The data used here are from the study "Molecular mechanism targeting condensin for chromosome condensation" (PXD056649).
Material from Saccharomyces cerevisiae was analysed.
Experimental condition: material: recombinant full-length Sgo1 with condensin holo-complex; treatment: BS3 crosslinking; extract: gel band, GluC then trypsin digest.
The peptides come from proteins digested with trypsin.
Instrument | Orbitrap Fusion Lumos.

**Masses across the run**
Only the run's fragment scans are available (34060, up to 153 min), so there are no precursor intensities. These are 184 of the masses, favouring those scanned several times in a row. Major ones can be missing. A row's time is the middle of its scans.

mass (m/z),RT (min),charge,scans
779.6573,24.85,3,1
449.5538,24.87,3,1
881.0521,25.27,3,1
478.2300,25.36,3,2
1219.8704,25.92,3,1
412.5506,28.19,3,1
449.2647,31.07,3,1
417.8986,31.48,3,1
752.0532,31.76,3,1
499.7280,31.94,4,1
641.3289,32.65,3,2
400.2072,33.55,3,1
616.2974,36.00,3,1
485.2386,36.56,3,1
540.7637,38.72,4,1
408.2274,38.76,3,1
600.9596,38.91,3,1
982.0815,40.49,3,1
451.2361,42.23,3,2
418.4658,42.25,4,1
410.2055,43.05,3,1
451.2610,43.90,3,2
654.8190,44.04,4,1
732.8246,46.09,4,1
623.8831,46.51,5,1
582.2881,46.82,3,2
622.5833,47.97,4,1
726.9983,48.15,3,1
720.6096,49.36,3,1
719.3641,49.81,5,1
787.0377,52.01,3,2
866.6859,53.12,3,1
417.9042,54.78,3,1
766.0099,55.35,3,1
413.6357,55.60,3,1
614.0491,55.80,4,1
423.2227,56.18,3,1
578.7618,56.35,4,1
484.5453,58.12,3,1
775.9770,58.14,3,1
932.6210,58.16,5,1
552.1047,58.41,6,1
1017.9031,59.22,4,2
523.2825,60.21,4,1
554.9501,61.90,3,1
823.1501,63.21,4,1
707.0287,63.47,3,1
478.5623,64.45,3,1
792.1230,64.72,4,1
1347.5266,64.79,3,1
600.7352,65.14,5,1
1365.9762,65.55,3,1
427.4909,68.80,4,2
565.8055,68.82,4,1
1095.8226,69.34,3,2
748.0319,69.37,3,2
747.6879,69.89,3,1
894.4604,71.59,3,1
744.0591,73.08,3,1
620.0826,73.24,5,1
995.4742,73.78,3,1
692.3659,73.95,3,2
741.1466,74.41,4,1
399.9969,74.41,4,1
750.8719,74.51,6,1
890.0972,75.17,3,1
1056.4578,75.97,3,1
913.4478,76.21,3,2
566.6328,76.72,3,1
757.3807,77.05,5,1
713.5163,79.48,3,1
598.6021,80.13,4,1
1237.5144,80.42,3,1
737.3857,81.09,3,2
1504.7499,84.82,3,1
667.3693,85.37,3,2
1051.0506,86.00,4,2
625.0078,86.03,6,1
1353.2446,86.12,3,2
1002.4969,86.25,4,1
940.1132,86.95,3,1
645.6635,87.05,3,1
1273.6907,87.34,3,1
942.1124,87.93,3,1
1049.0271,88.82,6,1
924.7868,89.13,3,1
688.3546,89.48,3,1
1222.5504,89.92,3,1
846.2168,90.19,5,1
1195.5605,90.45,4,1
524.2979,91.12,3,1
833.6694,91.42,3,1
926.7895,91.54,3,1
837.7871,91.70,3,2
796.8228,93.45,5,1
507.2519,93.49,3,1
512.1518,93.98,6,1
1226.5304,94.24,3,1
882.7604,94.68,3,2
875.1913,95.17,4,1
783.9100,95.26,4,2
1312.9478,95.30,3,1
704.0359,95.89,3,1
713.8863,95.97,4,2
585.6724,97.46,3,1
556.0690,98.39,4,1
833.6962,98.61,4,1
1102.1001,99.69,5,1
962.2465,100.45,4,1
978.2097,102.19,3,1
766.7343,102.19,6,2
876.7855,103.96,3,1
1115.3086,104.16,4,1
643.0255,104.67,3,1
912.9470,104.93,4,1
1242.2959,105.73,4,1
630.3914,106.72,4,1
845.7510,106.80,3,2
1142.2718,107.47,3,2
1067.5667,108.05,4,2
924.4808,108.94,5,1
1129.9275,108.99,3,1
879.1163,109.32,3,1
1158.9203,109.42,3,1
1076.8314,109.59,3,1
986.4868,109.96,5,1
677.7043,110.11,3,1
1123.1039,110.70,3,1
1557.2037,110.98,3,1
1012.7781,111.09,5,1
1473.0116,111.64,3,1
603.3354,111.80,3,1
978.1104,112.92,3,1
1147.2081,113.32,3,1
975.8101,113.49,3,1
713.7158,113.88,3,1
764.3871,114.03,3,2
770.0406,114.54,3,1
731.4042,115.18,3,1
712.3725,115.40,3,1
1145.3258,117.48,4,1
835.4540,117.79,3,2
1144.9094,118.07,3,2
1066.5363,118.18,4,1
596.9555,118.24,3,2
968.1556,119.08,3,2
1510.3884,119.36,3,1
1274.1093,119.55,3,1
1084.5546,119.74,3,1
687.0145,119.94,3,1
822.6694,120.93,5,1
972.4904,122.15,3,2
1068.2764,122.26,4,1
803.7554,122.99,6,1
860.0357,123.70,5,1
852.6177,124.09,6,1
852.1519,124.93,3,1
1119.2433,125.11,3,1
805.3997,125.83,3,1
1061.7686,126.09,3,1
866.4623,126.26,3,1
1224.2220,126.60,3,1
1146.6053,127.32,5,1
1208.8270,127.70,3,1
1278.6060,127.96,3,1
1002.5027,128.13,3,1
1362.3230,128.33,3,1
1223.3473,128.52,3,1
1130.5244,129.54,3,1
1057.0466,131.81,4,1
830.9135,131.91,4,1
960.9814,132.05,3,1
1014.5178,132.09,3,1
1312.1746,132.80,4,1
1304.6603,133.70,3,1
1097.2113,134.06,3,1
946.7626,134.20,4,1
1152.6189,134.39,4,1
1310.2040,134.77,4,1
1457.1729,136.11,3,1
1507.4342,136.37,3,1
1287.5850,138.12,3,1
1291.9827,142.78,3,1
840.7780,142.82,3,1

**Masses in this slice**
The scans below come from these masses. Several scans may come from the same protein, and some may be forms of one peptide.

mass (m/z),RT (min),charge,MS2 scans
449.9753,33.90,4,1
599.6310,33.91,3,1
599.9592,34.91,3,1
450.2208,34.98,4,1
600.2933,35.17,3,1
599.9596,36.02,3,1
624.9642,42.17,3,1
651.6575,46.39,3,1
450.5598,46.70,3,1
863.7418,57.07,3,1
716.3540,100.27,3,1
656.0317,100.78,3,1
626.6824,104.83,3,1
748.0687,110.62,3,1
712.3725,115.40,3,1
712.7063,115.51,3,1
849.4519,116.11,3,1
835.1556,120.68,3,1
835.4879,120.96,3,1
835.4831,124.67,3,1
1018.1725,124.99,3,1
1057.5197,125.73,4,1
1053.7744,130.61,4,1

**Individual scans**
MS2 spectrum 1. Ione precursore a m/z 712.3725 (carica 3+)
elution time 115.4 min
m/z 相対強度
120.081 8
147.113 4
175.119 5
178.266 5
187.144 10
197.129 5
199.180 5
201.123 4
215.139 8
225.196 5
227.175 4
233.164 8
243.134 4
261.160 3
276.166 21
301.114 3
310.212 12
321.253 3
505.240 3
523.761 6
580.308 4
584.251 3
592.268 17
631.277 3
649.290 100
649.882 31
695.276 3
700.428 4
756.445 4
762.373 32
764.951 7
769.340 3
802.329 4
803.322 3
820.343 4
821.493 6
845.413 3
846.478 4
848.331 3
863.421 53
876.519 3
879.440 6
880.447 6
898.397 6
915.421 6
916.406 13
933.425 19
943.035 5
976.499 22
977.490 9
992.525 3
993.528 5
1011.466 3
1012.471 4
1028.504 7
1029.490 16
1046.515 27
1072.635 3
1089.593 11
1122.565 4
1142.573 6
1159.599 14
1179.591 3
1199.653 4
Peptide matches: {"FLDNNESLILITLGSNDTR": 0.99}
Source protein: Glycerophosphocholine phosphodiesterase GDE1 (GDE1, Q02979)
Assigned peaks: 120.081 (imm F), 175.119 (y1), 187.144 (internal IT-CO), 197.129 (internal IT-H2O), 199.180 (internal LI-CO), 201.123 (internal SL), 215.139 (internal IT), 227.175 (internal LI), 233.164 (a2), 261.160 (b2), 276.166 (y2), 505.240 (y4), 592.268 (y5), 631.277 (y6-H2O), 649.290 (y6), 762.373 (y7), 802.329 (b7-H2O), 803.322 (b7-NH3), 820.343 (b7), 845.413 (y8-H2O), 863.421 (y8), 915.421 (b8-H2O), 916.406 (b8-NH3), 933.425 (b8), 976.499 (y9), 1028.504 (b9-H2O), 1029.490 (b9-NH3), 1046.515 (b9), 1089.593 (y10), 1142.573 (b10-NH3), 1159.599 (b10)

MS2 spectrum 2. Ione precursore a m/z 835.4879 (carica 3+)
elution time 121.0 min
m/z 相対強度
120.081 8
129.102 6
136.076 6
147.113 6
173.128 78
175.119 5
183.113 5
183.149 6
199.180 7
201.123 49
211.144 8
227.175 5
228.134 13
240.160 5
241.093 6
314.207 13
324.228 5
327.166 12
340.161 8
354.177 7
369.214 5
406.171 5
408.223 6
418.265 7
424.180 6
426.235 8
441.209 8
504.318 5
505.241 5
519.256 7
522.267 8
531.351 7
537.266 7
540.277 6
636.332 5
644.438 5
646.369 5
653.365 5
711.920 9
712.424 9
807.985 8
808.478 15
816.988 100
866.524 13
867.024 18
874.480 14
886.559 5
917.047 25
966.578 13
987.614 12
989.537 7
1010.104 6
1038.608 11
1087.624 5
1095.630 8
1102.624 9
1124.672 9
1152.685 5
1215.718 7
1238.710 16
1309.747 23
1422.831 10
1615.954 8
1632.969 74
Peptide matches: {"SILNGSVTVPIIANHTLEILGTLK with an M+1 precursor": 0.99}
Source protein: Glycerophosphocholine phosphodiesterase GDE1 (GDE1, Q02979)
Assigned peaks: 129.102 (y1-H2O), 147.113 (y1), 173.128 (a2), 183.113 (b2-H2O), 183.149 (internal PI-CO), 199.180 (internal IL-CO), 201.123 (b2), 211.144 (internal PI), 227.175 (internal IL), 228.134 (internal LN), 314.207 (b3), 324.228 (internal PII), 418.265 (y4), 531.351 (y5), 644.438 (y6), 646.369 (y12-H2O++), 653.365 (b7-H2O), 711.920 (y13++), 712.424 (y13++ isotope), 807.985 (y15-H2O++), 808.478 (y15-NH3++), 816.988 (y15++), 866.524 (y16++), 867.024 (y16++ isotope), 886.559 (y8), 917.047 (y17++), 966.578 (y18++), 987.614 (y9), 1010.104 (y19++), 1038.608 (y20++), 1095.630 (y21++), 1124.672 (y10), 1238.710 (y11), 1309.747 (y12), 1422.831 (y13), 1615.954 (y15-NH3), 1632.969 (y15)

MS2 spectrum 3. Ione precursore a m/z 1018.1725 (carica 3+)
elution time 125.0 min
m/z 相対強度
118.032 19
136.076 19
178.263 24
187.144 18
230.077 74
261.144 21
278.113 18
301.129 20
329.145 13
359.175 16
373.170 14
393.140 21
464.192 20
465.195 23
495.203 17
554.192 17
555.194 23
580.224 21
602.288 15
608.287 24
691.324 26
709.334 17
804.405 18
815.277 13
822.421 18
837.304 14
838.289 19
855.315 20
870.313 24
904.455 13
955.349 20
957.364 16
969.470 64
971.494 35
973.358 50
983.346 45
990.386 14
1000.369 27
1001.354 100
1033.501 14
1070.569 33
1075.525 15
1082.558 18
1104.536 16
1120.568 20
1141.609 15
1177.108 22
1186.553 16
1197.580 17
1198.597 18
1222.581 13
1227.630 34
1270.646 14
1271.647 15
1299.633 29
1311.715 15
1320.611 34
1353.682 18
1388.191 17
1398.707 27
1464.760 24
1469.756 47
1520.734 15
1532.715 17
Peptide matches: {"DNVPVVYHDFLVAETGVDIPMHELTLE": 0.90}
Source protein: Glycerophosphocholine phosphodiesterase GDE1 (GDE1, Q02979)
Assigned peaks: 136.076 (imm Y), 230.077 (b2), 261.144 (y2), 329.145 (b3), 373.170 (internal TGVD), 495.203 (internal PMHE), 608.287 (internal PMHEL), 709.334 (internal PMHELT), 969.470 (y8), 1082.558 (y9), 1186.553 (b10), 1197.580 (y10), 1271.647 (a11), 1299.633 (b11), 1353.682 (y12), 1398.707 (b12)

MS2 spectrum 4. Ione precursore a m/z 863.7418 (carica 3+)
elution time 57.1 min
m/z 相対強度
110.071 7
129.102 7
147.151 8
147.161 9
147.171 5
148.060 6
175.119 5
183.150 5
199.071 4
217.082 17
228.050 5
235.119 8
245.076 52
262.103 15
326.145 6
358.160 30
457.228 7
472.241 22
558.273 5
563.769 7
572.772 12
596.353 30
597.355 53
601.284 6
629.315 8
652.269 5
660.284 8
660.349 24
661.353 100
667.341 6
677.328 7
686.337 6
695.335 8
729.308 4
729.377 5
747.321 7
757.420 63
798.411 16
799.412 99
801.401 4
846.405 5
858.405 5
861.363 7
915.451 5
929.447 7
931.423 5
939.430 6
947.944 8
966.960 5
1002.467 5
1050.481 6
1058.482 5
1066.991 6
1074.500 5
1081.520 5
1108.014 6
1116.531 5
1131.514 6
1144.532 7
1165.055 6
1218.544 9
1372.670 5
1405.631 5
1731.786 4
Peptide matches: {"DELVTHPHSQLNSGSEEKEPLNE": 0.99}
Source protein: Glycerophosphocholine phosphodiesterase GDE1 (GDE1, Q02979)
Assigned peaks: 110.071 (imm H), 148.060 (y1), 217.082 (a2), 245.076 (b2), 262.103 (y2), 358.160 (b3), 457.228 (b4), 472.241 (y4), 558.273 (b5), 563.769 (b10-H2O++), 572.772 (b10++), 601.284 (y5), 629.315 (b11++), 667.341 (a6), 677.328 (b6-H2O), 686.337 (b12++), 695.335 (b6), 729.377 (y6), 929.447 (b8), 939.430 (y17-NH3++), 947.944 (y17++), 1050.481 (b19-H2O++), 1058.482 (y19-NH3++), 1066.991 (y19++), 1074.500 (y9), 1108.014 (b20++), 1116.531 (y20++), 1131.514 (y10), 1144.532 (b10), 1218.544 (y11), 1731.786 (b16)

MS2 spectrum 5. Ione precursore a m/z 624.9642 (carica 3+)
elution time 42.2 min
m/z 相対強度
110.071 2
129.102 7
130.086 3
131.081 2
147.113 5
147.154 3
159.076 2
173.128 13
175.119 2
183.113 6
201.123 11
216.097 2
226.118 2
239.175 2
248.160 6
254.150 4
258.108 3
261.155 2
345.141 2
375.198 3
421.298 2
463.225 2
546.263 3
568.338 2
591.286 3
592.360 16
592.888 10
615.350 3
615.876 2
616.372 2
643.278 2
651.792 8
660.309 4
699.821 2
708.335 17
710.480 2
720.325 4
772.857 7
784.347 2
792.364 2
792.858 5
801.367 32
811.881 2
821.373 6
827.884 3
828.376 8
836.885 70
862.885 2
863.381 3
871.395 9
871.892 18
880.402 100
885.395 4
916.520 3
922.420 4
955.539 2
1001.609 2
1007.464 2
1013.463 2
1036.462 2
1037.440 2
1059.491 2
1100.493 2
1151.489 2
Peptide matches: {"ISAGELNERNENGNGGNK": 0.99}
Source protein: Glycerophosphocholine phosphodiesterase GDE1 (GDE1, Q02979)
Assigned peaks: 129.102 (y1-H2O), 130.086 (y1-NH3), 131.081 (y2++), 147.113 (y1), 159.076 (internal SA), 173.128 (a2), 183.113 (b2-H2O), 201.123 (b2), 216.097 (internal SAG), 254.150 (b3-H2O), 258.108 (internal AGE), 261.155 (y2), 345.141 (internal SAGE), 375.198 (y4), 546.263 (y6), 643.278 (y7-NH3), 651.792 (y12++), 660.309 (y7), 699.821 (y13-NH3++), 708.335 (y13++), 772.857 (y14++), 792.364 (y15-H2O++), 792.858 (y15-NH3++), 801.367 (y15++), 827.884 (y16-H2O++), 828.376 (y16-NH3++), 836.885 (y16++), 871.395 (y17-H2O++), 871.892 (y17-NH3++), 880.402 (y17++), 1059.491 (y10)

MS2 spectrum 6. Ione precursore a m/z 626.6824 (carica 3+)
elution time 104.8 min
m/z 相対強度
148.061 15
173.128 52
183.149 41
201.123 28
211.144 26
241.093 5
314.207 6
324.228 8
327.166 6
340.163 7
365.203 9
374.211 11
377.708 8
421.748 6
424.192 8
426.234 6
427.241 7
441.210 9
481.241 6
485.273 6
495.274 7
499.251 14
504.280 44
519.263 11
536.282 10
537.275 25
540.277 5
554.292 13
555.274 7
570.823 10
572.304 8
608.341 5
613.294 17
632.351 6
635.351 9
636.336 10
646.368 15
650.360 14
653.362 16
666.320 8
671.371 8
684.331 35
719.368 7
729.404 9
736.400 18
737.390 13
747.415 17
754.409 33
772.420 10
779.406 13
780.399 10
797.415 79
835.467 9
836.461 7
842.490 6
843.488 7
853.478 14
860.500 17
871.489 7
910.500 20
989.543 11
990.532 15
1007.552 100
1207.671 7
Peptide matches: {"SILNGSVTVPIIANHTLE": 0.99}
Source protein: Glycerophosphocholine phosphodiesterase GDE1 (GDE1, Q02979)
Assigned peaks: 148.061 (y1), 173.128 (a2), 183.149 (internal PI-CO), 201.123 (b2), 211.144 (internal PI), 314.207 (b3), 324.228 (internal PII), 424.192 (internal ANHT), 481.241 (y4-H2O), 485.273 (b5), 495.274 (y9-H2O++), 499.251 (y4), 504.280 (y9++), 554.292 (b6-H2O), 555.274 (b6-NH3), 572.304 (b6), 613.294 (y5), 646.368 (internal PIIANH), 653.362 (b7-H2O), 666.320 (y6-H2O), 671.371 (b7), 684.331 (y6), 754.409 (b8-H2O), 772.420 (b8), 779.406 (y7-H2O), 797.415 (y7), 843.488 (a9), 853.478 (b9-H2O), 871.489 (b9), 910.500 (y8), 989.543 (y9-H2O), 990.532 (y9-NH3), 1007.552 (y9), 1207.671 (y11)

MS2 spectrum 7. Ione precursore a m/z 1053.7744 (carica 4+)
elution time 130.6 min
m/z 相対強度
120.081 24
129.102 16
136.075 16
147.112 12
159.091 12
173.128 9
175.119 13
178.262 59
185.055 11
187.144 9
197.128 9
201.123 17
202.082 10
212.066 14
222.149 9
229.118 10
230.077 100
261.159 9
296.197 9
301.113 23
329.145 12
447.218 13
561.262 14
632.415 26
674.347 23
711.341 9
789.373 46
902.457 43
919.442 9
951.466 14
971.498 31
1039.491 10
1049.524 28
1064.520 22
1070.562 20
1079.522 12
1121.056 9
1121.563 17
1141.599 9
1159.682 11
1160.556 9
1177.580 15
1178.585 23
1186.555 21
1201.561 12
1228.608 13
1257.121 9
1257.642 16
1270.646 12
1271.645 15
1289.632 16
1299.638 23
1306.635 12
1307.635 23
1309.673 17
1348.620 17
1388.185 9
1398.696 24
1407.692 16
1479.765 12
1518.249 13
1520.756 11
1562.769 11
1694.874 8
Peptide matches: {"DNVPVVYHDFLVAETGVDIPMHELTLEQFLDLNNADK with an M+1 precursor": 0.99}
Source protein: Glycerophosphocholine phosphodiesterase GDE1 (GDE1, Q02979)
Assigned peaks: 120.081 (imm F), 129.102 (y1-H2O), 136.075 (imm Y), 147.112 (y1), 197.128 (internal VP), 201.123 (internal DI-CO), 202.082 (a2), 212.066 (b2-H2O), 229.118 (internal DI), 230.077 (b2), 261.159 (internal FL), 296.197 (internal VPV), 301.113 (internal NAD), 329.145 (b3), 447.218 (y4), 561.262 (y5), 674.347 (y6), 711.341 (internal PVVYHD), 789.373 (y7), 902.457 (y8), 1039.491 (b9), 1049.524 (y9), 1064.520 (y18++), 1121.056 (y19++), 1121.563 (y19++ isotope), 1160.556 (y10-NH3), 1177.580 (y10), 1178.585 (y20++), 1186.555 (b10), 1271.645 (a11), 1289.632 (b23++), 1299.638 (b11), 1306.635 (y11), 1307.635 (y11 isotope), 1388.185 (b25-NH3++), 1398.696 (b12), 1520.756 (y13)

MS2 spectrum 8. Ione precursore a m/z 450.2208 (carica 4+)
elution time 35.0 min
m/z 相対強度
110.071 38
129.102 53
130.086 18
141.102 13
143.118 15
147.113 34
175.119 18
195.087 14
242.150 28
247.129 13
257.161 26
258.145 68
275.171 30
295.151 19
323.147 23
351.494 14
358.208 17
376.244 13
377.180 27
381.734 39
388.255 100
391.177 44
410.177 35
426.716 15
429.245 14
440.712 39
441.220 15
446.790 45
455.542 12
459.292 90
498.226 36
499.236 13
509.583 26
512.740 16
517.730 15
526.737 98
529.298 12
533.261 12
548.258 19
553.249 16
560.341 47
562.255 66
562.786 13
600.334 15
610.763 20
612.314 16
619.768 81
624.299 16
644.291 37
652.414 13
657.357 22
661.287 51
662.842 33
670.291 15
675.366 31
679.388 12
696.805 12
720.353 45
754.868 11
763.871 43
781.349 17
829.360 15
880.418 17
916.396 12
Peptide matches: {"GAGHSPHHVN[+0.9840]GADTALQK": 0.95}
Source protein: Glycerophosphocholine phosphodiesterase GDE1 (GDE1, Q02979)
Assigned peaks: 110.071 (imm H), 129.102 (y1-H2O), 130.086 (y1-NH3), 147.113 (y1), 195.087 (internal GH), 242.150 (internal LQ), 257.161 (y2-H2O), 258.145 (y2-NH3), 275.171 (y2), 295.151 (a4), 323.147 (b4), 351.494 (b11+++), 388.255 (y3), 391.177 (b8++), 410.177 (b5), 440.712 (b9++), 459.292 (y4), 498.226 (b10++), 517.730 (b11-H2O++), 526.737 (b11++), 553.249 (b12-H2O++), 560.341 (y5), 562.255 (b12++), 610.763 (b13-H2O++), 619.768 (b13++), 644.291 (b7), 657.357 (y6-H2O), 661.287 (b14-H2O++), 670.291 (b14++), 675.366 (y6), 696.805 (b15-H2O++), 781.349 (b8), 880.418 (b9)

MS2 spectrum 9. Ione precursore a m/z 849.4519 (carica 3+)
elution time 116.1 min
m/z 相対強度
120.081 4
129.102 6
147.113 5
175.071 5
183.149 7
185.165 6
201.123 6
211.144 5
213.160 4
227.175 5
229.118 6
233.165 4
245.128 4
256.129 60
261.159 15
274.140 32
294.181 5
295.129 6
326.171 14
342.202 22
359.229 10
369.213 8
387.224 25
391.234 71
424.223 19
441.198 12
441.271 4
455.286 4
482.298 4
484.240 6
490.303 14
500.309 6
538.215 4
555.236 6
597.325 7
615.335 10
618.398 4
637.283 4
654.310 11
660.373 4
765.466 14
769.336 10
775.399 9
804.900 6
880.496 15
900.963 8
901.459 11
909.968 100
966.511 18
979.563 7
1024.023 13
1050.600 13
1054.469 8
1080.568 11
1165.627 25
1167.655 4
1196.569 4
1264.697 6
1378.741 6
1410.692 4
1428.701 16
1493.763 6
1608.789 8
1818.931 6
Peptide matches: {"SSVILDLPLDDNVDAVDFKVPFK": 0.99}
Source protein: Glycerophosphocholine phosphodiesterase GDE1 (GDE1, Q02979)
Assigned peaks: 120.081 (imm F), 129.102 (y1-H2O), 147.113 (y1), 175.071 (b2), 183.149 (internal LP-CO), 185.165 (internal VI-CO), 201.123 (internal LD-CO), 211.144 (internal LP), 213.160 (internal VI), 227.175 (internal IL), 229.118 (internal LD), 245.128 (internal PF), 256.129 (b3-H2O), 274.140 (b3), 294.181 (y2), 326.171 (internal DLP), 342.202 (internal ILD), 359.229 (a4), 369.213 (b4-H2O), 387.224 (b4), 391.234 (y3), 441.198 (internal PLDD), 441.271 (internal VILD), 455.286 (internal ILDL), 482.298 (b5-H2O), 490.303 (y4), 500.309 (b5), 597.325 (b6-H2O), 615.335 (b6), 618.398 (y5), 654.310 (internal PLDDNV), 765.466 (y6), 804.900 (y14++), 880.496 (y7), 900.963 (y16-H2O++), 901.459 (y16-NH3++), 909.968 (y16++), 966.511 (y17++), 979.563 (y8), 1024.023 (y18++), 1050.600 (y9), 1080.568 (y19++), 1165.627 (y10), 1264.697 (y11), 1378.741 (y12), 1493.763 (y13), 1608.789 (y14), 1818.931 (y16)

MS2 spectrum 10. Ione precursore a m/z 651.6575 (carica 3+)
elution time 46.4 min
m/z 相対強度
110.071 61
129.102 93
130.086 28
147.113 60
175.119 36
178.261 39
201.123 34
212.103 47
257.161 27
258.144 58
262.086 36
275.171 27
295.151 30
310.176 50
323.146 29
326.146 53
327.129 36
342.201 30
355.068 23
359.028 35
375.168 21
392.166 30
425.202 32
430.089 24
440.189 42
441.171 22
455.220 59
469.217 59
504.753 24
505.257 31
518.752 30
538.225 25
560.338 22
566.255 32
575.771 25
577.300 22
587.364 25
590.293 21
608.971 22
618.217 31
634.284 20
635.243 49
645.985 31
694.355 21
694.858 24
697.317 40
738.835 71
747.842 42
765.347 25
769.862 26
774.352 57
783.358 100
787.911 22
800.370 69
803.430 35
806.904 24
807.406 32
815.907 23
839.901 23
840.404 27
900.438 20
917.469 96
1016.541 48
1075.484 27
Against scan 8, the neutral mass is about 155.10 Da heavier. The peaks in common include scan 8's y1, y2 and y5. Shifted by that mass, divided by the ion's charge: that scan's b13++ to 697.317 (b14++ here), b14++ to 747.842 (b15++ here).
Peptide matches: {"RGAGHSPHHVNGADTALQK": 0.90}
Source protein: Glycerophosphocholine phosphodiesterase GDE1 (GDE1, Q02979)
Assigned peaks: 110.071 (imm H), 129.102 (y1-H2O), 130.086 (y1-NH3), 147.113 (y1), 257.161 (y2-H2O), 258.144 (y2-NH3), 275.171 (y2), 323.146 (internal GAGH), 560.338 (y5), 577.300 (y11++), 645.985 (prec-NH3+++), 694.355 (y13++), 694.858 (y13++ isotope), 697.317 (b14++), 738.835 (b15-H2O++), 747.842 (b15++), 774.352 (b16-H2O++), 783.358 (b16++), 803.430 (y8), 839.901 (b17++), 840.404 (b17++ isotope), 900.438 (y9-NH3), 917.469 (y9), 1016.541 (y10)

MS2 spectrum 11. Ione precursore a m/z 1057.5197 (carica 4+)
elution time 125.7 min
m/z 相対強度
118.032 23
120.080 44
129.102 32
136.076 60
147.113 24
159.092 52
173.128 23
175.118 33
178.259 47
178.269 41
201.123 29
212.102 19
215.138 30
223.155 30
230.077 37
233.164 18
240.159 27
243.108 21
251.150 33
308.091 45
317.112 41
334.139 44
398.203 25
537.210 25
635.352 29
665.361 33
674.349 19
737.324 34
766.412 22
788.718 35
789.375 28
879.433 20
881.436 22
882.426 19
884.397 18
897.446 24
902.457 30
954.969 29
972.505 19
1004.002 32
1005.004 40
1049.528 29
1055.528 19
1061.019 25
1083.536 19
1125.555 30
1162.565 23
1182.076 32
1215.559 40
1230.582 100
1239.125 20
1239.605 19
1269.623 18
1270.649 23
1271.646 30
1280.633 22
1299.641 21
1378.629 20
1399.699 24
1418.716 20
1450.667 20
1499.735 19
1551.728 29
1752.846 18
Peptide matches: {"DNVPVVYHDFLVAETGVDIPM[+15.9949]HELTLEQFLDLNNADK": 0.60, "other": 0.40}
Source protein: Glycerophosphocholine phosphodiesterase GDE1 (GDE1, Q02979), if the peptide is right
Assigned peaks: 120.080 (imm F), 129.102 (y1-H2O), 136.076 (imm Y), 147.113 (y1), 230.077 (b2), 674.349 (y6), 789.375 (y7), 902.457 (y8), 1049.528 (y9), 1271.646 (a11), 1299.641 (b11)

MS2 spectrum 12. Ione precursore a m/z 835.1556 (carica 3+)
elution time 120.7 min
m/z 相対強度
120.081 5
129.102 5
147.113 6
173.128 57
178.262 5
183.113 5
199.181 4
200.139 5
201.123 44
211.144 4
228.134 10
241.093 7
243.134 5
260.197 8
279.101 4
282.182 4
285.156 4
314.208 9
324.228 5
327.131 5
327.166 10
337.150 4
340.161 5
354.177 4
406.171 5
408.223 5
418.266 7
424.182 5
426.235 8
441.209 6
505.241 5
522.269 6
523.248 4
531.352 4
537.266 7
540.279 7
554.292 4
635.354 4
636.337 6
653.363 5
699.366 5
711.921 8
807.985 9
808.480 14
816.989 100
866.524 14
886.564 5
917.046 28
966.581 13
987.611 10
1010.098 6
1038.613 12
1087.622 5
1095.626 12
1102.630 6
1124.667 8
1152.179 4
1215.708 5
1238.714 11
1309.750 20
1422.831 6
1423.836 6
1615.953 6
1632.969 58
Relative to scan 6, the neutral mass is about 625.42 Da heavier. Shared peaks include that scan's b2 and b3. Shifted by that mass: scan 6's y4 to 1124.667 (y10 here), y5 to 1238.714 (y11 here), y6 to 1309.750 (y12 here), y7 to 1422.831 (y13 here), y9 to 1632.969 (y15 here).
Peptide matches: {"SILNGSVTVPIIANHTLEILGTLK": 0.99}
Source protein: Glycerophosphocholine phosphodiesterase GDE1 (GDE1, Q02979)
Assigned peaks: 129.102 (y1-H2O), 147.113 (y1), 173.128 (a2), 183.113 (b2-H2O), 200.139 (internal LN-CO), 201.123 (b2), 211.144 (internal PI), 228.134 (internal LN), 243.134 (internal LE), 260.197 (y2), 285.156 (internal LNG), 314.208 (b3), 324.228 (internal PII), 418.266 (y4), 531.352 (y5), 554.292 (b6-H2O), 653.363 (b7-H2O), 711.921 (y13++), 807.985 (y15-H2O++), 808.480 (y15-NH3++), 816.989 (y15++), 866.524 (y16++), 886.564 (y8), 917.046 (y17++), 966.581 (y18++), 987.611 (y9), 1010.098 (y19++), 1038.613 (y20++), 1095.626 (y21++), 1124.667 (y10), 1152.179 (y22++), 1238.714 (y11), 1309.750 (y12), 1422.831 (y13), 1423.836 (y13 isotope), 1615.953 (y15-NH3), 1632.969 (y15)

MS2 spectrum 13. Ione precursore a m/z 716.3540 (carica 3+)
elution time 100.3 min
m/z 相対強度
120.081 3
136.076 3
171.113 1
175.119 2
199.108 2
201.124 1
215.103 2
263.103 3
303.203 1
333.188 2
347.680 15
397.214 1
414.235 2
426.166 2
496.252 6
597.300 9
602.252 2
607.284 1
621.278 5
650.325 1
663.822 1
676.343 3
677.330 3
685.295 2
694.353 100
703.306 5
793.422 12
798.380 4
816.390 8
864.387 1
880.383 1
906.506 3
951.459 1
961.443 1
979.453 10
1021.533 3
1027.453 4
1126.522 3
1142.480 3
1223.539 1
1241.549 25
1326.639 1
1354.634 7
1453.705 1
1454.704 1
Peptide matches: {"VDYSHTLYFDIVPTYGTR": 0.99}
Source protein: Glycerophosphocholine phosphodiesterase GDE1 (GDE1, Q02979)
Assigned peaks: 120.081 (imm F), 136.076 (imm Y), 171.113 (internal PT-CO), 175.119 (y1), 199.108 (internal PT), 215.103 (b2), 263.103 (internal FD), 333.188 (y3), 347.680 (y6++), 397.214 (y7++), 426.166 (internal YFD), 496.252 (y4), 597.300 (y5), 602.252 (b5), 621.278 (b10++), 676.343 (y6-H2O), 677.330 (y6-NH3), 685.295 (b6-H2O), 694.353 (y6), 703.306 (b6), 793.422 (y7), 798.380 (b7-H2O), 816.390 (b7), 906.506 (y8), 951.459 (a8), 961.443 (b8-H2O), 979.453 (b8), 1021.533 (y9), 1126.522 (b9), 1223.539 (b10-H2O), 1241.549 (b10), 1326.639 (a11), 1354.634 (b11), 1453.705 (b12), 1454.704 (b12 isotope)

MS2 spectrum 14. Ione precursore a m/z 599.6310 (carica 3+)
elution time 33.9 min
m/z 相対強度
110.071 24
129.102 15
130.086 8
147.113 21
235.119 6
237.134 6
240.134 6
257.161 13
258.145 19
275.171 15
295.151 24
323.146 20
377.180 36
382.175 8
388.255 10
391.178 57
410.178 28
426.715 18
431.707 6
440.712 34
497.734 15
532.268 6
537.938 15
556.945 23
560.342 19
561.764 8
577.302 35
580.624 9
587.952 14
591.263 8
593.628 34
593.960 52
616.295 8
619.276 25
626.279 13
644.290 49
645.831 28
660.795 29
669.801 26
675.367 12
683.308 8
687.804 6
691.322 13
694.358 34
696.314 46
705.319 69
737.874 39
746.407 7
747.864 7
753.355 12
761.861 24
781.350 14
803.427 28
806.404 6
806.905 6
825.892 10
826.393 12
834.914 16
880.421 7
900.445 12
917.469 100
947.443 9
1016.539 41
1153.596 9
Compared with scan 8, the neutral mass is about 0.98 Da lighter. The peaks in common include scan 8's b8++, b9, b9++, y1, y2, y3, y5 and y6. Moved by the same mass, divided by the ion's charge: scan 8's b10++ to 497.734, b12++ to 561.764, b13++ to 619.276, b14++ to 669.801.
Peptide matches: {"GAGHSPHHVNGADTALQK": 0.99}
Source protein: Glycerophosphocholine phosphodiesterase GDE1 (GDE1, Q02979)
Assigned peaks: 110.071 (imm H), 129.102 (y1-H2O), 130.086 (y1-NH3), 147.113 (y1), 235.119 (internal PH), 237.134 (internal HV), 257.161 (y2-H2O), 258.145 (y2-NH3), 275.171 (y2), 295.151 (a4), 323.146 (b4), 382.175 (b8-H2O++), 388.255 (y3), 391.178 (b8++), 410.178 (b5), 431.707 (b9-H2O++), 440.712 (b9++), 497.734 (b10++), 537.938 (y15+++), 556.945 (y16+++), 560.342 (y5), 561.764 (b12++), 577.302 (y11++), 580.624 (y17+++), 593.628 (prec-H2O+++), 593.960 (prec-NH3+++), 616.295 (a7), 619.276 (b13++), 626.279 (b7-H2O), 644.290 (b7), 645.831 (y12++), 660.795 (b14-H2O++), 669.801 (b14++), 675.367 (y6), 694.358 (y13++), 696.314 (b15-H2O++), 705.319 (b15++), 737.874 (y14++), 746.407 (y7), 753.355 (b16-NH3++), 761.861 (b16++), 781.350 (b8), 803.427 (y8), 806.404 (y15++), 806.905 (y15++ isotope), 825.892 (b17++), 826.393 (y16-NH3++), 834.914 (y16++), 880.421 (b9), 900.445 (y9-NH3), 917.469 (y9), 1016.539 (y10), 1153.596 (y11)

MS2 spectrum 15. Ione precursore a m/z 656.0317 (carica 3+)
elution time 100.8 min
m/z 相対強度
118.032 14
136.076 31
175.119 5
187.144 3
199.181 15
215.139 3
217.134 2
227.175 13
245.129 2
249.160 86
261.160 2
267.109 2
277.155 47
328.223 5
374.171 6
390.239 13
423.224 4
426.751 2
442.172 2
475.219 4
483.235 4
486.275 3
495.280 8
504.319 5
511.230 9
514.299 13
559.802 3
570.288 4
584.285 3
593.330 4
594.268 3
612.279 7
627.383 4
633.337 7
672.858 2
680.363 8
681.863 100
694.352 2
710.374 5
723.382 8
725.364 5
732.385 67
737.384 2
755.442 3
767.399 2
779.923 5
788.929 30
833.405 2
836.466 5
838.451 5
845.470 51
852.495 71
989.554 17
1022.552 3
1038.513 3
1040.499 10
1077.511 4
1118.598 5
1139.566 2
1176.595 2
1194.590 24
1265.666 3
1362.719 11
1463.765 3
Peptide matches: {"YIIITPFEHPQLPLER": 0.99}
Source protein: Glycerophosphocholine phosphodiesterase GDE1 (GDE1, Q02979)
Assigned peaks: 136.076 (imm Y), 175.119 (y1), 187.144 (internal IT-CO), 199.181 (internal II-CO), 215.139 (internal IT), 217.134 (internal PF-CO), 227.175 (internal II), 245.129 (internal PF), 249.160 (a2), 267.109 (internal EH), 277.155 (b2), 328.223 (internal IIT), 374.171 (internal PFE), 390.239 (b3), 426.751 (y7++), 475.219 (internal TPFE), 486.275 (y8-H2O++), 495.280 (y8++), 511.230 (internal PFEH), 514.299 (y4), 559.802 (y9++), 627.383 (y5), 633.337 (y10++), 672.858 (y11-H2O++), 681.863 (y11++), 723.382 (y12-H2O++), 732.385 (y12++), 755.442 (y6), 779.923 (y13-H2O++), 788.929 (y13++), 836.466 (y14-H2O++), 845.470 (y14++), 852.495 (y7), 989.554 (y8), 1118.598 (y9), 1265.666 (y10), 1362.719 (y11), 1463.765 (y12)

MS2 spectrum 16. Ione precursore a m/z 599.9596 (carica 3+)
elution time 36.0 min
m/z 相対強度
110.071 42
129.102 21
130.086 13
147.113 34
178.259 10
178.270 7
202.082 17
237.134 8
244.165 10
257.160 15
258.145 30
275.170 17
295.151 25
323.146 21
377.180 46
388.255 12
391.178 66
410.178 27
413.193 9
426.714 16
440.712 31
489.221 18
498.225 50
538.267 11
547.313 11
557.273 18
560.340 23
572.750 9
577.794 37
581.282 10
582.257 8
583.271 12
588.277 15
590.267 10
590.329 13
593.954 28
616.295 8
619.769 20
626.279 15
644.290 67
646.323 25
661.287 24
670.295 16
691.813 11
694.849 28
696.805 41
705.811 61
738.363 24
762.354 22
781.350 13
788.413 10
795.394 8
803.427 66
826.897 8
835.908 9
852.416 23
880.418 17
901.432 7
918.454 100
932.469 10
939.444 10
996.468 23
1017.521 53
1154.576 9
Same neutral mass as scan 8, in a different charge state. The peaks in common include that scan's b9++, b10++, b13++, b14++, y1, y2, y3 and y5.
Peptide matches: {"GAGHSPHHVN[+0.9840]GADTALQK": 0.99}
Source protein: Glycerophosphocholine phosphodiesterase GDE1 (GDE1, Q02979)
Assigned peaks: 110.071 (imm H), 129.102 (y1-H2O), 130.086 (y1-NH3), 147.113 (y1), 237.134 (internal HV), 257.160 (y2-H2O), 258.145 (y2-NH3), 275.170 (y2), 295.151 (a4), 323.146 (b4), 388.255 (y3), 391.178 (b8++), 410.178 (b5), 440.712 (b9++), 489.221 (b6-H2O), 498.225 (b10++), 538.267 (y15+++), 557.273 (y16+++), 560.340 (y5), 577.794 (y11++), 593.954 (prec-H2O+++), 616.295 (a7), 619.769 (b13++), 626.279 (b7-H2O), 644.290 (b7), 646.323 (y12++), 661.287 (b14-H2O++), 670.295 (b14++), 694.849 (y13++), 696.805 (b15-H2O++), 705.811 (b15++), 738.363 (y14++), 762.354 (b16++), 781.350 (b8), 803.427 (y8), 826.897 (y16-NH3++), 880.418 (b9), 901.432 (y9-NH3), 918.454 (y9), 1017.521 (y10), 1154.576 (y11)

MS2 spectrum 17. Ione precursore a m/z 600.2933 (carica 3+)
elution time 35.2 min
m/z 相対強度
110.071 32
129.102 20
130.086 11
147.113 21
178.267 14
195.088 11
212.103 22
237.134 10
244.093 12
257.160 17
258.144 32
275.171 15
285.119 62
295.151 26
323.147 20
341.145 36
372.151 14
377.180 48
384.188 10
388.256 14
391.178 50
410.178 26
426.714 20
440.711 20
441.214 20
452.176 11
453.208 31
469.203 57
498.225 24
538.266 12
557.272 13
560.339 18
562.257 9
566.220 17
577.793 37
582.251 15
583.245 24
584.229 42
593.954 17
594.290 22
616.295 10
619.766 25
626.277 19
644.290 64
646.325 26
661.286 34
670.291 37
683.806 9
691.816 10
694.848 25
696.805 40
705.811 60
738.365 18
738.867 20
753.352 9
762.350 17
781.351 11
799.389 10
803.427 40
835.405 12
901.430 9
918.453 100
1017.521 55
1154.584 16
Peptide matches: {"GAGHSPHHVN[+0.9840]GADTALQK with an M+1 precursor": 0.90}
Source protein: Glycerophosphocholine phosphodiesterase GDE1 (GDE1, Q02979)
Assigned peaks: 110.071 (imm H), 129.102 (y1-H2O), 130.086 (y1-NH3), 147.113 (y1), 195.088 (internal GH), 237.134 (internal HV), 244.093 (internal N[+0.9840]GA), 257.160 (y2-H2O), 258.144 (y2-NH3), 275.171 (y2), 295.151 (a4), 323.147 (b4), 388.256 (y3), 391.178 (b8++), 410.178 (b5), 440.711 (b9++), 441.214 (b9++ isotope), 498.225 (b10++), 538.266 (y15+++), 557.272 (y16+++), 560.339 (y5), 562.257 (b12++), 577.793 (y11++), 593.954 (prec-H2O+++), 594.290 (prec-H2O+++ isotope), 616.295 (a7), 619.766 (b13++), 626.277 (b7-H2O), 644.290 (b7), 646.325 (y12++), 661.286 (b14-H2O++), 670.291 (b14++), 694.848 (y13++), 696.805 (b15-H2O++), 705.811 (b15++), 738.365 (y14++), 738.867 (y14++ isotope), 753.352 (b16-H2O++), 762.350 (b16++), 781.351 (b8), 803.427 (y8), 835.405 (y16++), 901.430 (y9-NH3), 918.453 (y9), 1017.521 (y10), 1154.584 (y11)

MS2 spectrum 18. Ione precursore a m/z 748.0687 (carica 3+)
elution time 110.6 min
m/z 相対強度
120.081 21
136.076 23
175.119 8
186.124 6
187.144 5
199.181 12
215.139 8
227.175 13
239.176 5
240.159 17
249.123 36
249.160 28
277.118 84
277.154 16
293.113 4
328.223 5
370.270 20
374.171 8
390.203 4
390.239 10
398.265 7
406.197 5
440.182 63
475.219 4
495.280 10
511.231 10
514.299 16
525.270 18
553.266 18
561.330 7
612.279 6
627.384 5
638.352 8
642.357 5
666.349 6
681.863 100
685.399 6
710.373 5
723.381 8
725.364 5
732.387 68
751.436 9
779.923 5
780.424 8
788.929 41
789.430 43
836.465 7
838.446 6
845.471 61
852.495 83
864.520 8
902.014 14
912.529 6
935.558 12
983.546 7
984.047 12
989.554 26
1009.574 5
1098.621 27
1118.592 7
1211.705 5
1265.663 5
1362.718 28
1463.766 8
Against scan 15, this peptide measures about 276.11 Da heavier. The peaks in common include that scan's y9, y10, y11, y11++, y12, y12++, y13++ and y14++. Moved by the same mass: scan 15's b2 to 553.266 (b4 here), b3 to 666.349 (b5 here).
Peptide matches: {"FEYIIITPFEHPQLPLER": 0.99}
Source protein: Glycerophosphocholine phosphodiesterase GDE1 (GDE1, Q02979)
Assigned peaks: 120.081 (imm F), 136.076 (imm Y), 175.119 (y1), 187.144 (internal IT-CO), 199.181 (internal II-CO), 215.139 (internal IT), 227.175 (internal II), 249.123 (a2), 249.160 (internal YI-CO), 277.118 (b2), 277.154 (internal YI), 293.113 (internal EY), 328.223 (internal IIT), 374.171 (internal PFE), 390.239 (internal YII), 406.197 (internal EYI), 440.182 (b3), 475.219 (internal TPFE), 495.280 (y8++), 511.231 (internal PFEH), 514.299 (y4), 525.270 (a4), 553.266 (b4), 627.384 (y5), 638.352 (a5), 666.349 (b5), 681.863 (y11++), 723.381 (y12-H2O++), 732.387 (y12++), 779.923 (y13-H2O++), 780.424 (y13-H2O++ isotope), 788.929 (y13++), 789.430 (y13++ isotope), 836.465 (y14-H2O++), 845.471 (y14++), 852.495 (y7), 902.014 (y15++), 983.546 (y16++), 984.047 (y16++ isotope), 989.554 (y8), 1118.592 (y9), 1265.663 (y10), 1362.718 (y11), 1463.766 (y12)

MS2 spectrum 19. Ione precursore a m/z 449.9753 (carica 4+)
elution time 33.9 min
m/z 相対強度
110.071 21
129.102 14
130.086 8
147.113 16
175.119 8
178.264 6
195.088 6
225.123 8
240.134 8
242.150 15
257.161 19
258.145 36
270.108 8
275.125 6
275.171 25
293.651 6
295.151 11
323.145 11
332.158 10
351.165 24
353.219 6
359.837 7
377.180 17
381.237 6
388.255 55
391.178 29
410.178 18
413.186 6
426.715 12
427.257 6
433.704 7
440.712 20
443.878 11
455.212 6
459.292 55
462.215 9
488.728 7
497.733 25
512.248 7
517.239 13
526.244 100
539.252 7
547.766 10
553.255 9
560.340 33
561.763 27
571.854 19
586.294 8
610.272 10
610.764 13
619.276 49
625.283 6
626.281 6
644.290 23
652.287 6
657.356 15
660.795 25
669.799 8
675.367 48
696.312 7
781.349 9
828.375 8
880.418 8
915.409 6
The same neutral mass as scan 14, in a different charge state and at about the same time. The peaks in common include that scan's b12++, b13++, b14++, y1, y2, y3, y5 and y6.
Peptide matches: {"GAGHSPHHVNGADTALQK": 0.99}
Source protein: Glycerophosphocholine phosphodiesterase GDE1 (GDE1, Q02979)
Assigned peaks: 110.071 (imm H), 129.102 (y1-H2O), 130.086 (y1-NH3), 147.113 (y1), 195.088 (internal GH), 242.150 (internal LQ), 257.161 (y2-H2O), 258.145 (y2-NH3), 275.125 (internal HH), 275.171 (y2), 295.151 (a4), 323.145 (b4), 332.158 (b10+++), 351.165 (b11+++), 388.255 (y3), 391.178 (b8++), 410.178 (b5), 413.186 (b13+++), 440.712 (b9++), 459.292 (y4), 488.728 (b10-H2O++), 497.733 (b10++), 517.239 (b11-H2O++), 526.244 (b11++), 553.255 (b12-NH3++), 560.340 (y5), 561.763 (b12++), 610.272 (b13-H2O++), 610.764 (b13-NH3++), 619.276 (b13++), 626.281 (b7-H2O), 644.290 (b7), 657.356 (y6-H2O), 660.795 (b14-H2O++), 669.799 (b14++), 675.367 (y6), 696.312 (b15-H2O++), 781.349 (b8), 880.418 (b9)

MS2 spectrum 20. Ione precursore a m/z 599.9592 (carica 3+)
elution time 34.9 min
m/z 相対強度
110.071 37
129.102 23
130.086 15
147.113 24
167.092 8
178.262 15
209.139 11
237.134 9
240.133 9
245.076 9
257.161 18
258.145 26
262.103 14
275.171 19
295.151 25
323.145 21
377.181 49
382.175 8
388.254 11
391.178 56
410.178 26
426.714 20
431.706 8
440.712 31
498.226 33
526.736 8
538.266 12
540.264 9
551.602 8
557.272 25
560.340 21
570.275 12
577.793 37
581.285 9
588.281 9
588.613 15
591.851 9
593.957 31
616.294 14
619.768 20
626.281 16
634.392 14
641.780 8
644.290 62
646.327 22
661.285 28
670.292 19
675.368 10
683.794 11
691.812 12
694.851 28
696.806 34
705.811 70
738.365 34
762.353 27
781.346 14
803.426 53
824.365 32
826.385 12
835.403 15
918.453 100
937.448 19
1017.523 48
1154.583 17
Same precursor as scan 16. Recurring here: that scan's y10, y11, y11++, y12++, y13++, y14++, y15+++ and y16+++.
Peptide matches: {"GAGHSPHHVN[+0.9840]GADTALQK": 0.99}
Source protein: Glycerophosphocholine phosphodiesterase GDE1 (GDE1, Q02979)
Assigned peaks: 110.071 (imm H), 129.102 (y1-H2O), 130.086 (y1-NH3), 147.113 (y1), 209.139 (internal HV-CO), 237.134 (internal HV), 257.161 (y2-H2O), 258.145 (y2-NH3), 275.171 (y2), 295.151 (a4), 323.145 (b4), 382.175 (b8-H2O++), 388.254 (y3), 391.178 (b8++), 410.178 (b5), 431.706 (b9-H2O++), 440.712 (b9++), 498.226 (b10++), 526.736 (b11++), 538.266 (y15+++), 557.272 (y16+++), 560.340 (y5), 577.793 (y11++), 593.957 (prec-H2O+++), 616.294 (a7), 619.768 (b13++), 626.281 (b7-H2O), 644.290 (b7), 646.327 (y12++), 661.285 (b14-H2O++), 670.292 (b14++), 675.368 (y6), 694.851 (y13++), 696.806 (b15-H2O++), 705.811 (b15++), 738.365 (y14++), 762.353 (b16++), 781.346 (b8), 803.426 (y8), 826.385 (b17++), 835.403 (y16++), 918.453 (y9), 1017.523 (y10), 1154.583 (y11)

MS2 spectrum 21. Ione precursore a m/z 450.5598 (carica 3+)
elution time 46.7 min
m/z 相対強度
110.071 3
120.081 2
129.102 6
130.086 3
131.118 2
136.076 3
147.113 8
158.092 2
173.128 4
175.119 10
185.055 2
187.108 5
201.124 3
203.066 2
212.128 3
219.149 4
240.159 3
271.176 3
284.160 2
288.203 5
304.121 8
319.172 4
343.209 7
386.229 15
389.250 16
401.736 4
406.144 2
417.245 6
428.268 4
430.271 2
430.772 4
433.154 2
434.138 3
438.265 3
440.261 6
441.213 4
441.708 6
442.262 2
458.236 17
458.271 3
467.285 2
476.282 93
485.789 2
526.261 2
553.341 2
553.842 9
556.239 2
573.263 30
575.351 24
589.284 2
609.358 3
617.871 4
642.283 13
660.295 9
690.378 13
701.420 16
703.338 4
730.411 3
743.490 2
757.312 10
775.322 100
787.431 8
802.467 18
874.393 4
Peptide matches: {"RSVDDSDVSTLR": 0.99}
Source protein: Glycerophosphocholine phosphodiesterase GDE1 (GDE1, Q02979)
Assigned peaks: 158.092 (y1-NH3), 175.119 (y1), 185.055 (internal DS-H2O), 187.108 (internal SV), 203.066 (internal DS), 271.176 (y2-NH3), 288.203 (y2), 343.209 (b3), 389.250 (y3), 441.213 (b4-NH3), 458.236 (b4), 458.271 (y4-H2O), 476.282 (y4), 556.239 (b5-NH3), 573.263 (b5), 575.351 (y5), 642.283 (b6-H2O), 660.295 (b6), 690.378 (y6), 757.312 (b7-H2O), 775.322 (b7), 874.393 (b8)

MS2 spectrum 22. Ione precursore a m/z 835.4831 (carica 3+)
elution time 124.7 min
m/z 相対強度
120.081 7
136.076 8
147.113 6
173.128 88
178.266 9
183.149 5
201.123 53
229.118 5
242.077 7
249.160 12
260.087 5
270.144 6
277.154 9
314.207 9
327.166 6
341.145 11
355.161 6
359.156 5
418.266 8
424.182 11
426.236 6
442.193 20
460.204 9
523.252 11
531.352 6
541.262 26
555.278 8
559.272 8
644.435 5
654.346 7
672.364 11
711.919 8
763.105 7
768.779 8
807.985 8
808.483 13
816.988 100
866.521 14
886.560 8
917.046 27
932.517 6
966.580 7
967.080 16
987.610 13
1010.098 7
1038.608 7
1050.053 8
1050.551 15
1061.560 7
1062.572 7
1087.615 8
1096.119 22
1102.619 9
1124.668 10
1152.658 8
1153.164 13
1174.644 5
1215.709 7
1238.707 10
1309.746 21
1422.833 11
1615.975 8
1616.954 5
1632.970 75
Compared with scan 12, the neutral mass is about 0.98 Da heavier. Shared peaks include that scan's y13++, y15, y15++, y16++, y17++, y18++, y19++ and y20++. Shifted by that mass, divided by the ion's charge: scan 12's y21++ to 1096.119, y22++ to 1152.658.
Peptide matches: {"SILN[+0.9840]GSVTVPIIANHTLEILGTLK": 0.99}
Source protein: Glycerophosphocholine phosphodiesterase GDE1 (GDE1, Q02979)
Assigned peaks: 147.113 (y1), 173.128 (a2), 201.123 (b2), 229.118 (internal LN[+0.9840]), 242.077 (internal N[+0.9840]GS-H2O), 260.087 (internal N[+0.9840]GS), 314.207 (b3), 359.156 (internal N[+0.9840]GSV), 418.266 (y4), 531.352 (y5), 555.278 (b6-H2O), 644.435 (y6), 654.346 (b7-H2O), 711.919 (y13++), 768.779 (y22+++), 807.985 (y15-H2O++), 808.483 (y15-NH3++), 816.988 (y15++), 866.521 (y16++), 886.560 (y8), 917.046 (y17++), 966.580 (y18++), 987.610 (y9), 1010.098 (y19++), 1038.608 (y20++), 1087.615 (y21-NH3++), 1096.119 (y21++), 1124.668 (y10), 1152.658 (y22++), 1153.164 (y22++ isotope), 1238.707 (y11), 1309.746 (y12), 1422.833 (y13), 1632.970 (y15)

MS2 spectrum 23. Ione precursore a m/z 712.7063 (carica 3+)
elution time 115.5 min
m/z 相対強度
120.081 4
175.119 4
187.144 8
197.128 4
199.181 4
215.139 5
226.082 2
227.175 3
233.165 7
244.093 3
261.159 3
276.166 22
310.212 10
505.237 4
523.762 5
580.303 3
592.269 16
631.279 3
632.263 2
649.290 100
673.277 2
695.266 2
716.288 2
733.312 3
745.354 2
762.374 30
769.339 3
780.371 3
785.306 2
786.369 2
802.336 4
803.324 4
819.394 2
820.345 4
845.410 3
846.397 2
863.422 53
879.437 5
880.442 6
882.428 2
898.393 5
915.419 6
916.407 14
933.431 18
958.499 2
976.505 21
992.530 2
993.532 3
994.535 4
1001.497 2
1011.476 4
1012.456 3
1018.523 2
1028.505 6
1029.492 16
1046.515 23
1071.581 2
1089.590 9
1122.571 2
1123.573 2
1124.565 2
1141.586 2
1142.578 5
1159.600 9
Peptide matches: {"FLDNNESLILITLGSNDTR with an M+1 precursor": 0.99}
Source protein: Glycerophosphocholine phosphodiesterase GDE1 (GDE1, Q02979)
Assigned peaks: 120.081 (imm F), 175.119 (y1), 187.144 (internal IT-CO), 197.128 (internal IT-H2O), 199.181 (internal LI-CO), 215.139 (internal IT), 226.082 (internal NE-H2O), 227.175 (internal LI), 233.165 (a2), 244.093 (internal NE), 261.159 (b2), 276.166 (y2), 505.237 (y4), 592.269 (y5), 631.279 (y6-H2O), 632.263 (y6-NH3), 649.290 (y6), 716.288 (b6-NH3), 733.312 (b6), 745.354 (y7-NH3), 762.374 (y7), 802.336 (b7-H2O), 803.324 (b7-NH3), 820.345 (b7), 845.410 (y8-H2O), 846.397 (y8-NH3), 863.422 (y8), 915.419 (b8-H2O), 916.407 (b8-NH3), 933.431 (b8), 958.499 (y9-H2O), 976.505 (y9), 1018.523 (a9), 1028.505 (b9-H2O), 1029.492 (b9-NH3), 1046.515 (b9), 1071.581 (y10-H2O), 1089.590 (y10), 1141.586 (b10-H2O), 1142.578 (b10-NH3), 1159.600 (b10)

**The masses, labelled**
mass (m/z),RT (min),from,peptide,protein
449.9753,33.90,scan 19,GAGHSPHHVNGADTALQK,GDE1
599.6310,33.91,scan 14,GAGHSPHHVNGADTALQK,GDE1
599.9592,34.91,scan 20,GAGHSPHHVN[+0.9840]GADTALQK,GDE1
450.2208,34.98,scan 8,GAGHSPHHVN[+0.9840]GADTALQK,GDE1
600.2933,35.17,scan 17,GAGHSPHHVN[+0.9840]GADTALQK with an M+1 precursor,GDE1
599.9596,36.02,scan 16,GAGHSPHHVN[+0.9840]GADTALQK,GDE1
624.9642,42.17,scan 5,ISAGELNERNENGNGGNK,GDE1
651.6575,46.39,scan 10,RGAGHSPHHVNGADTALQK,GDE1
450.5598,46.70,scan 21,RSVDDSDVSTLR,GDE1
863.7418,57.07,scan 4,DELVTHPHSQLNSGSEEKEPLNE,GDE1
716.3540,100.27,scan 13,VDYSHTLYFDIVPTYGTR,GDE1
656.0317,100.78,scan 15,YIIITPFEHPQLPLER,GDE1
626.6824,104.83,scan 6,SILNGSVTVPIIANHTLE,GDE1
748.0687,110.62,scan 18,FEYIIITPFEHPQLPLER,GDE1
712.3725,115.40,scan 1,FLDNNESLILITLGSNDTR,GDE1
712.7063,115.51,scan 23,FLDNNESLILITLGSNDTR with an M+1 precursor,GDE1
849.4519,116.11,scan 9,SSVILDLPLDDNVDAVDFKVPFK,GDE1
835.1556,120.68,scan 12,SILNGSVTVPIIANHTLEILGTLK,GDE1
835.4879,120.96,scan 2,SILNGSVTVPIIANHTLEILGTLK with an M+1 precursor,GDE1
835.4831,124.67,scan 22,SILN[+0.9840]GSVTVPIIANHTLEILGTLK,GDE1
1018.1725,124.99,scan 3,DNVPVVYHDFLVAETGVDIPMHELTLE,GDE1
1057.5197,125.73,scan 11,DNVPVVYHDFLVAETGVDIPM[+15.9949]HELTLEQFLDLNNADK (uncertain),"GDE1, if the peptide is right"
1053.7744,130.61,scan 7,DNVPVVYHDFLVAETGVDIPMHELTLEQFLDLNNADK with an M+1 precursor,GDE1

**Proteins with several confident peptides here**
- Scans 1, 2, 3, 4, 5, 6, 7, 8, 9, 10, 12, 13, 14, 15, 16, 17, 18, 19, 20, 21, 22 and 23: 14 peptides of Glycerophosphocholine phosphodiesterase GDE1 (GDE1, Q02979). These scans cover residues 629-669, 686-704, 742-782, 820-861, 919-955, 960-978 and 982-993 of its 1223 residues. Scan 11 may belong here too.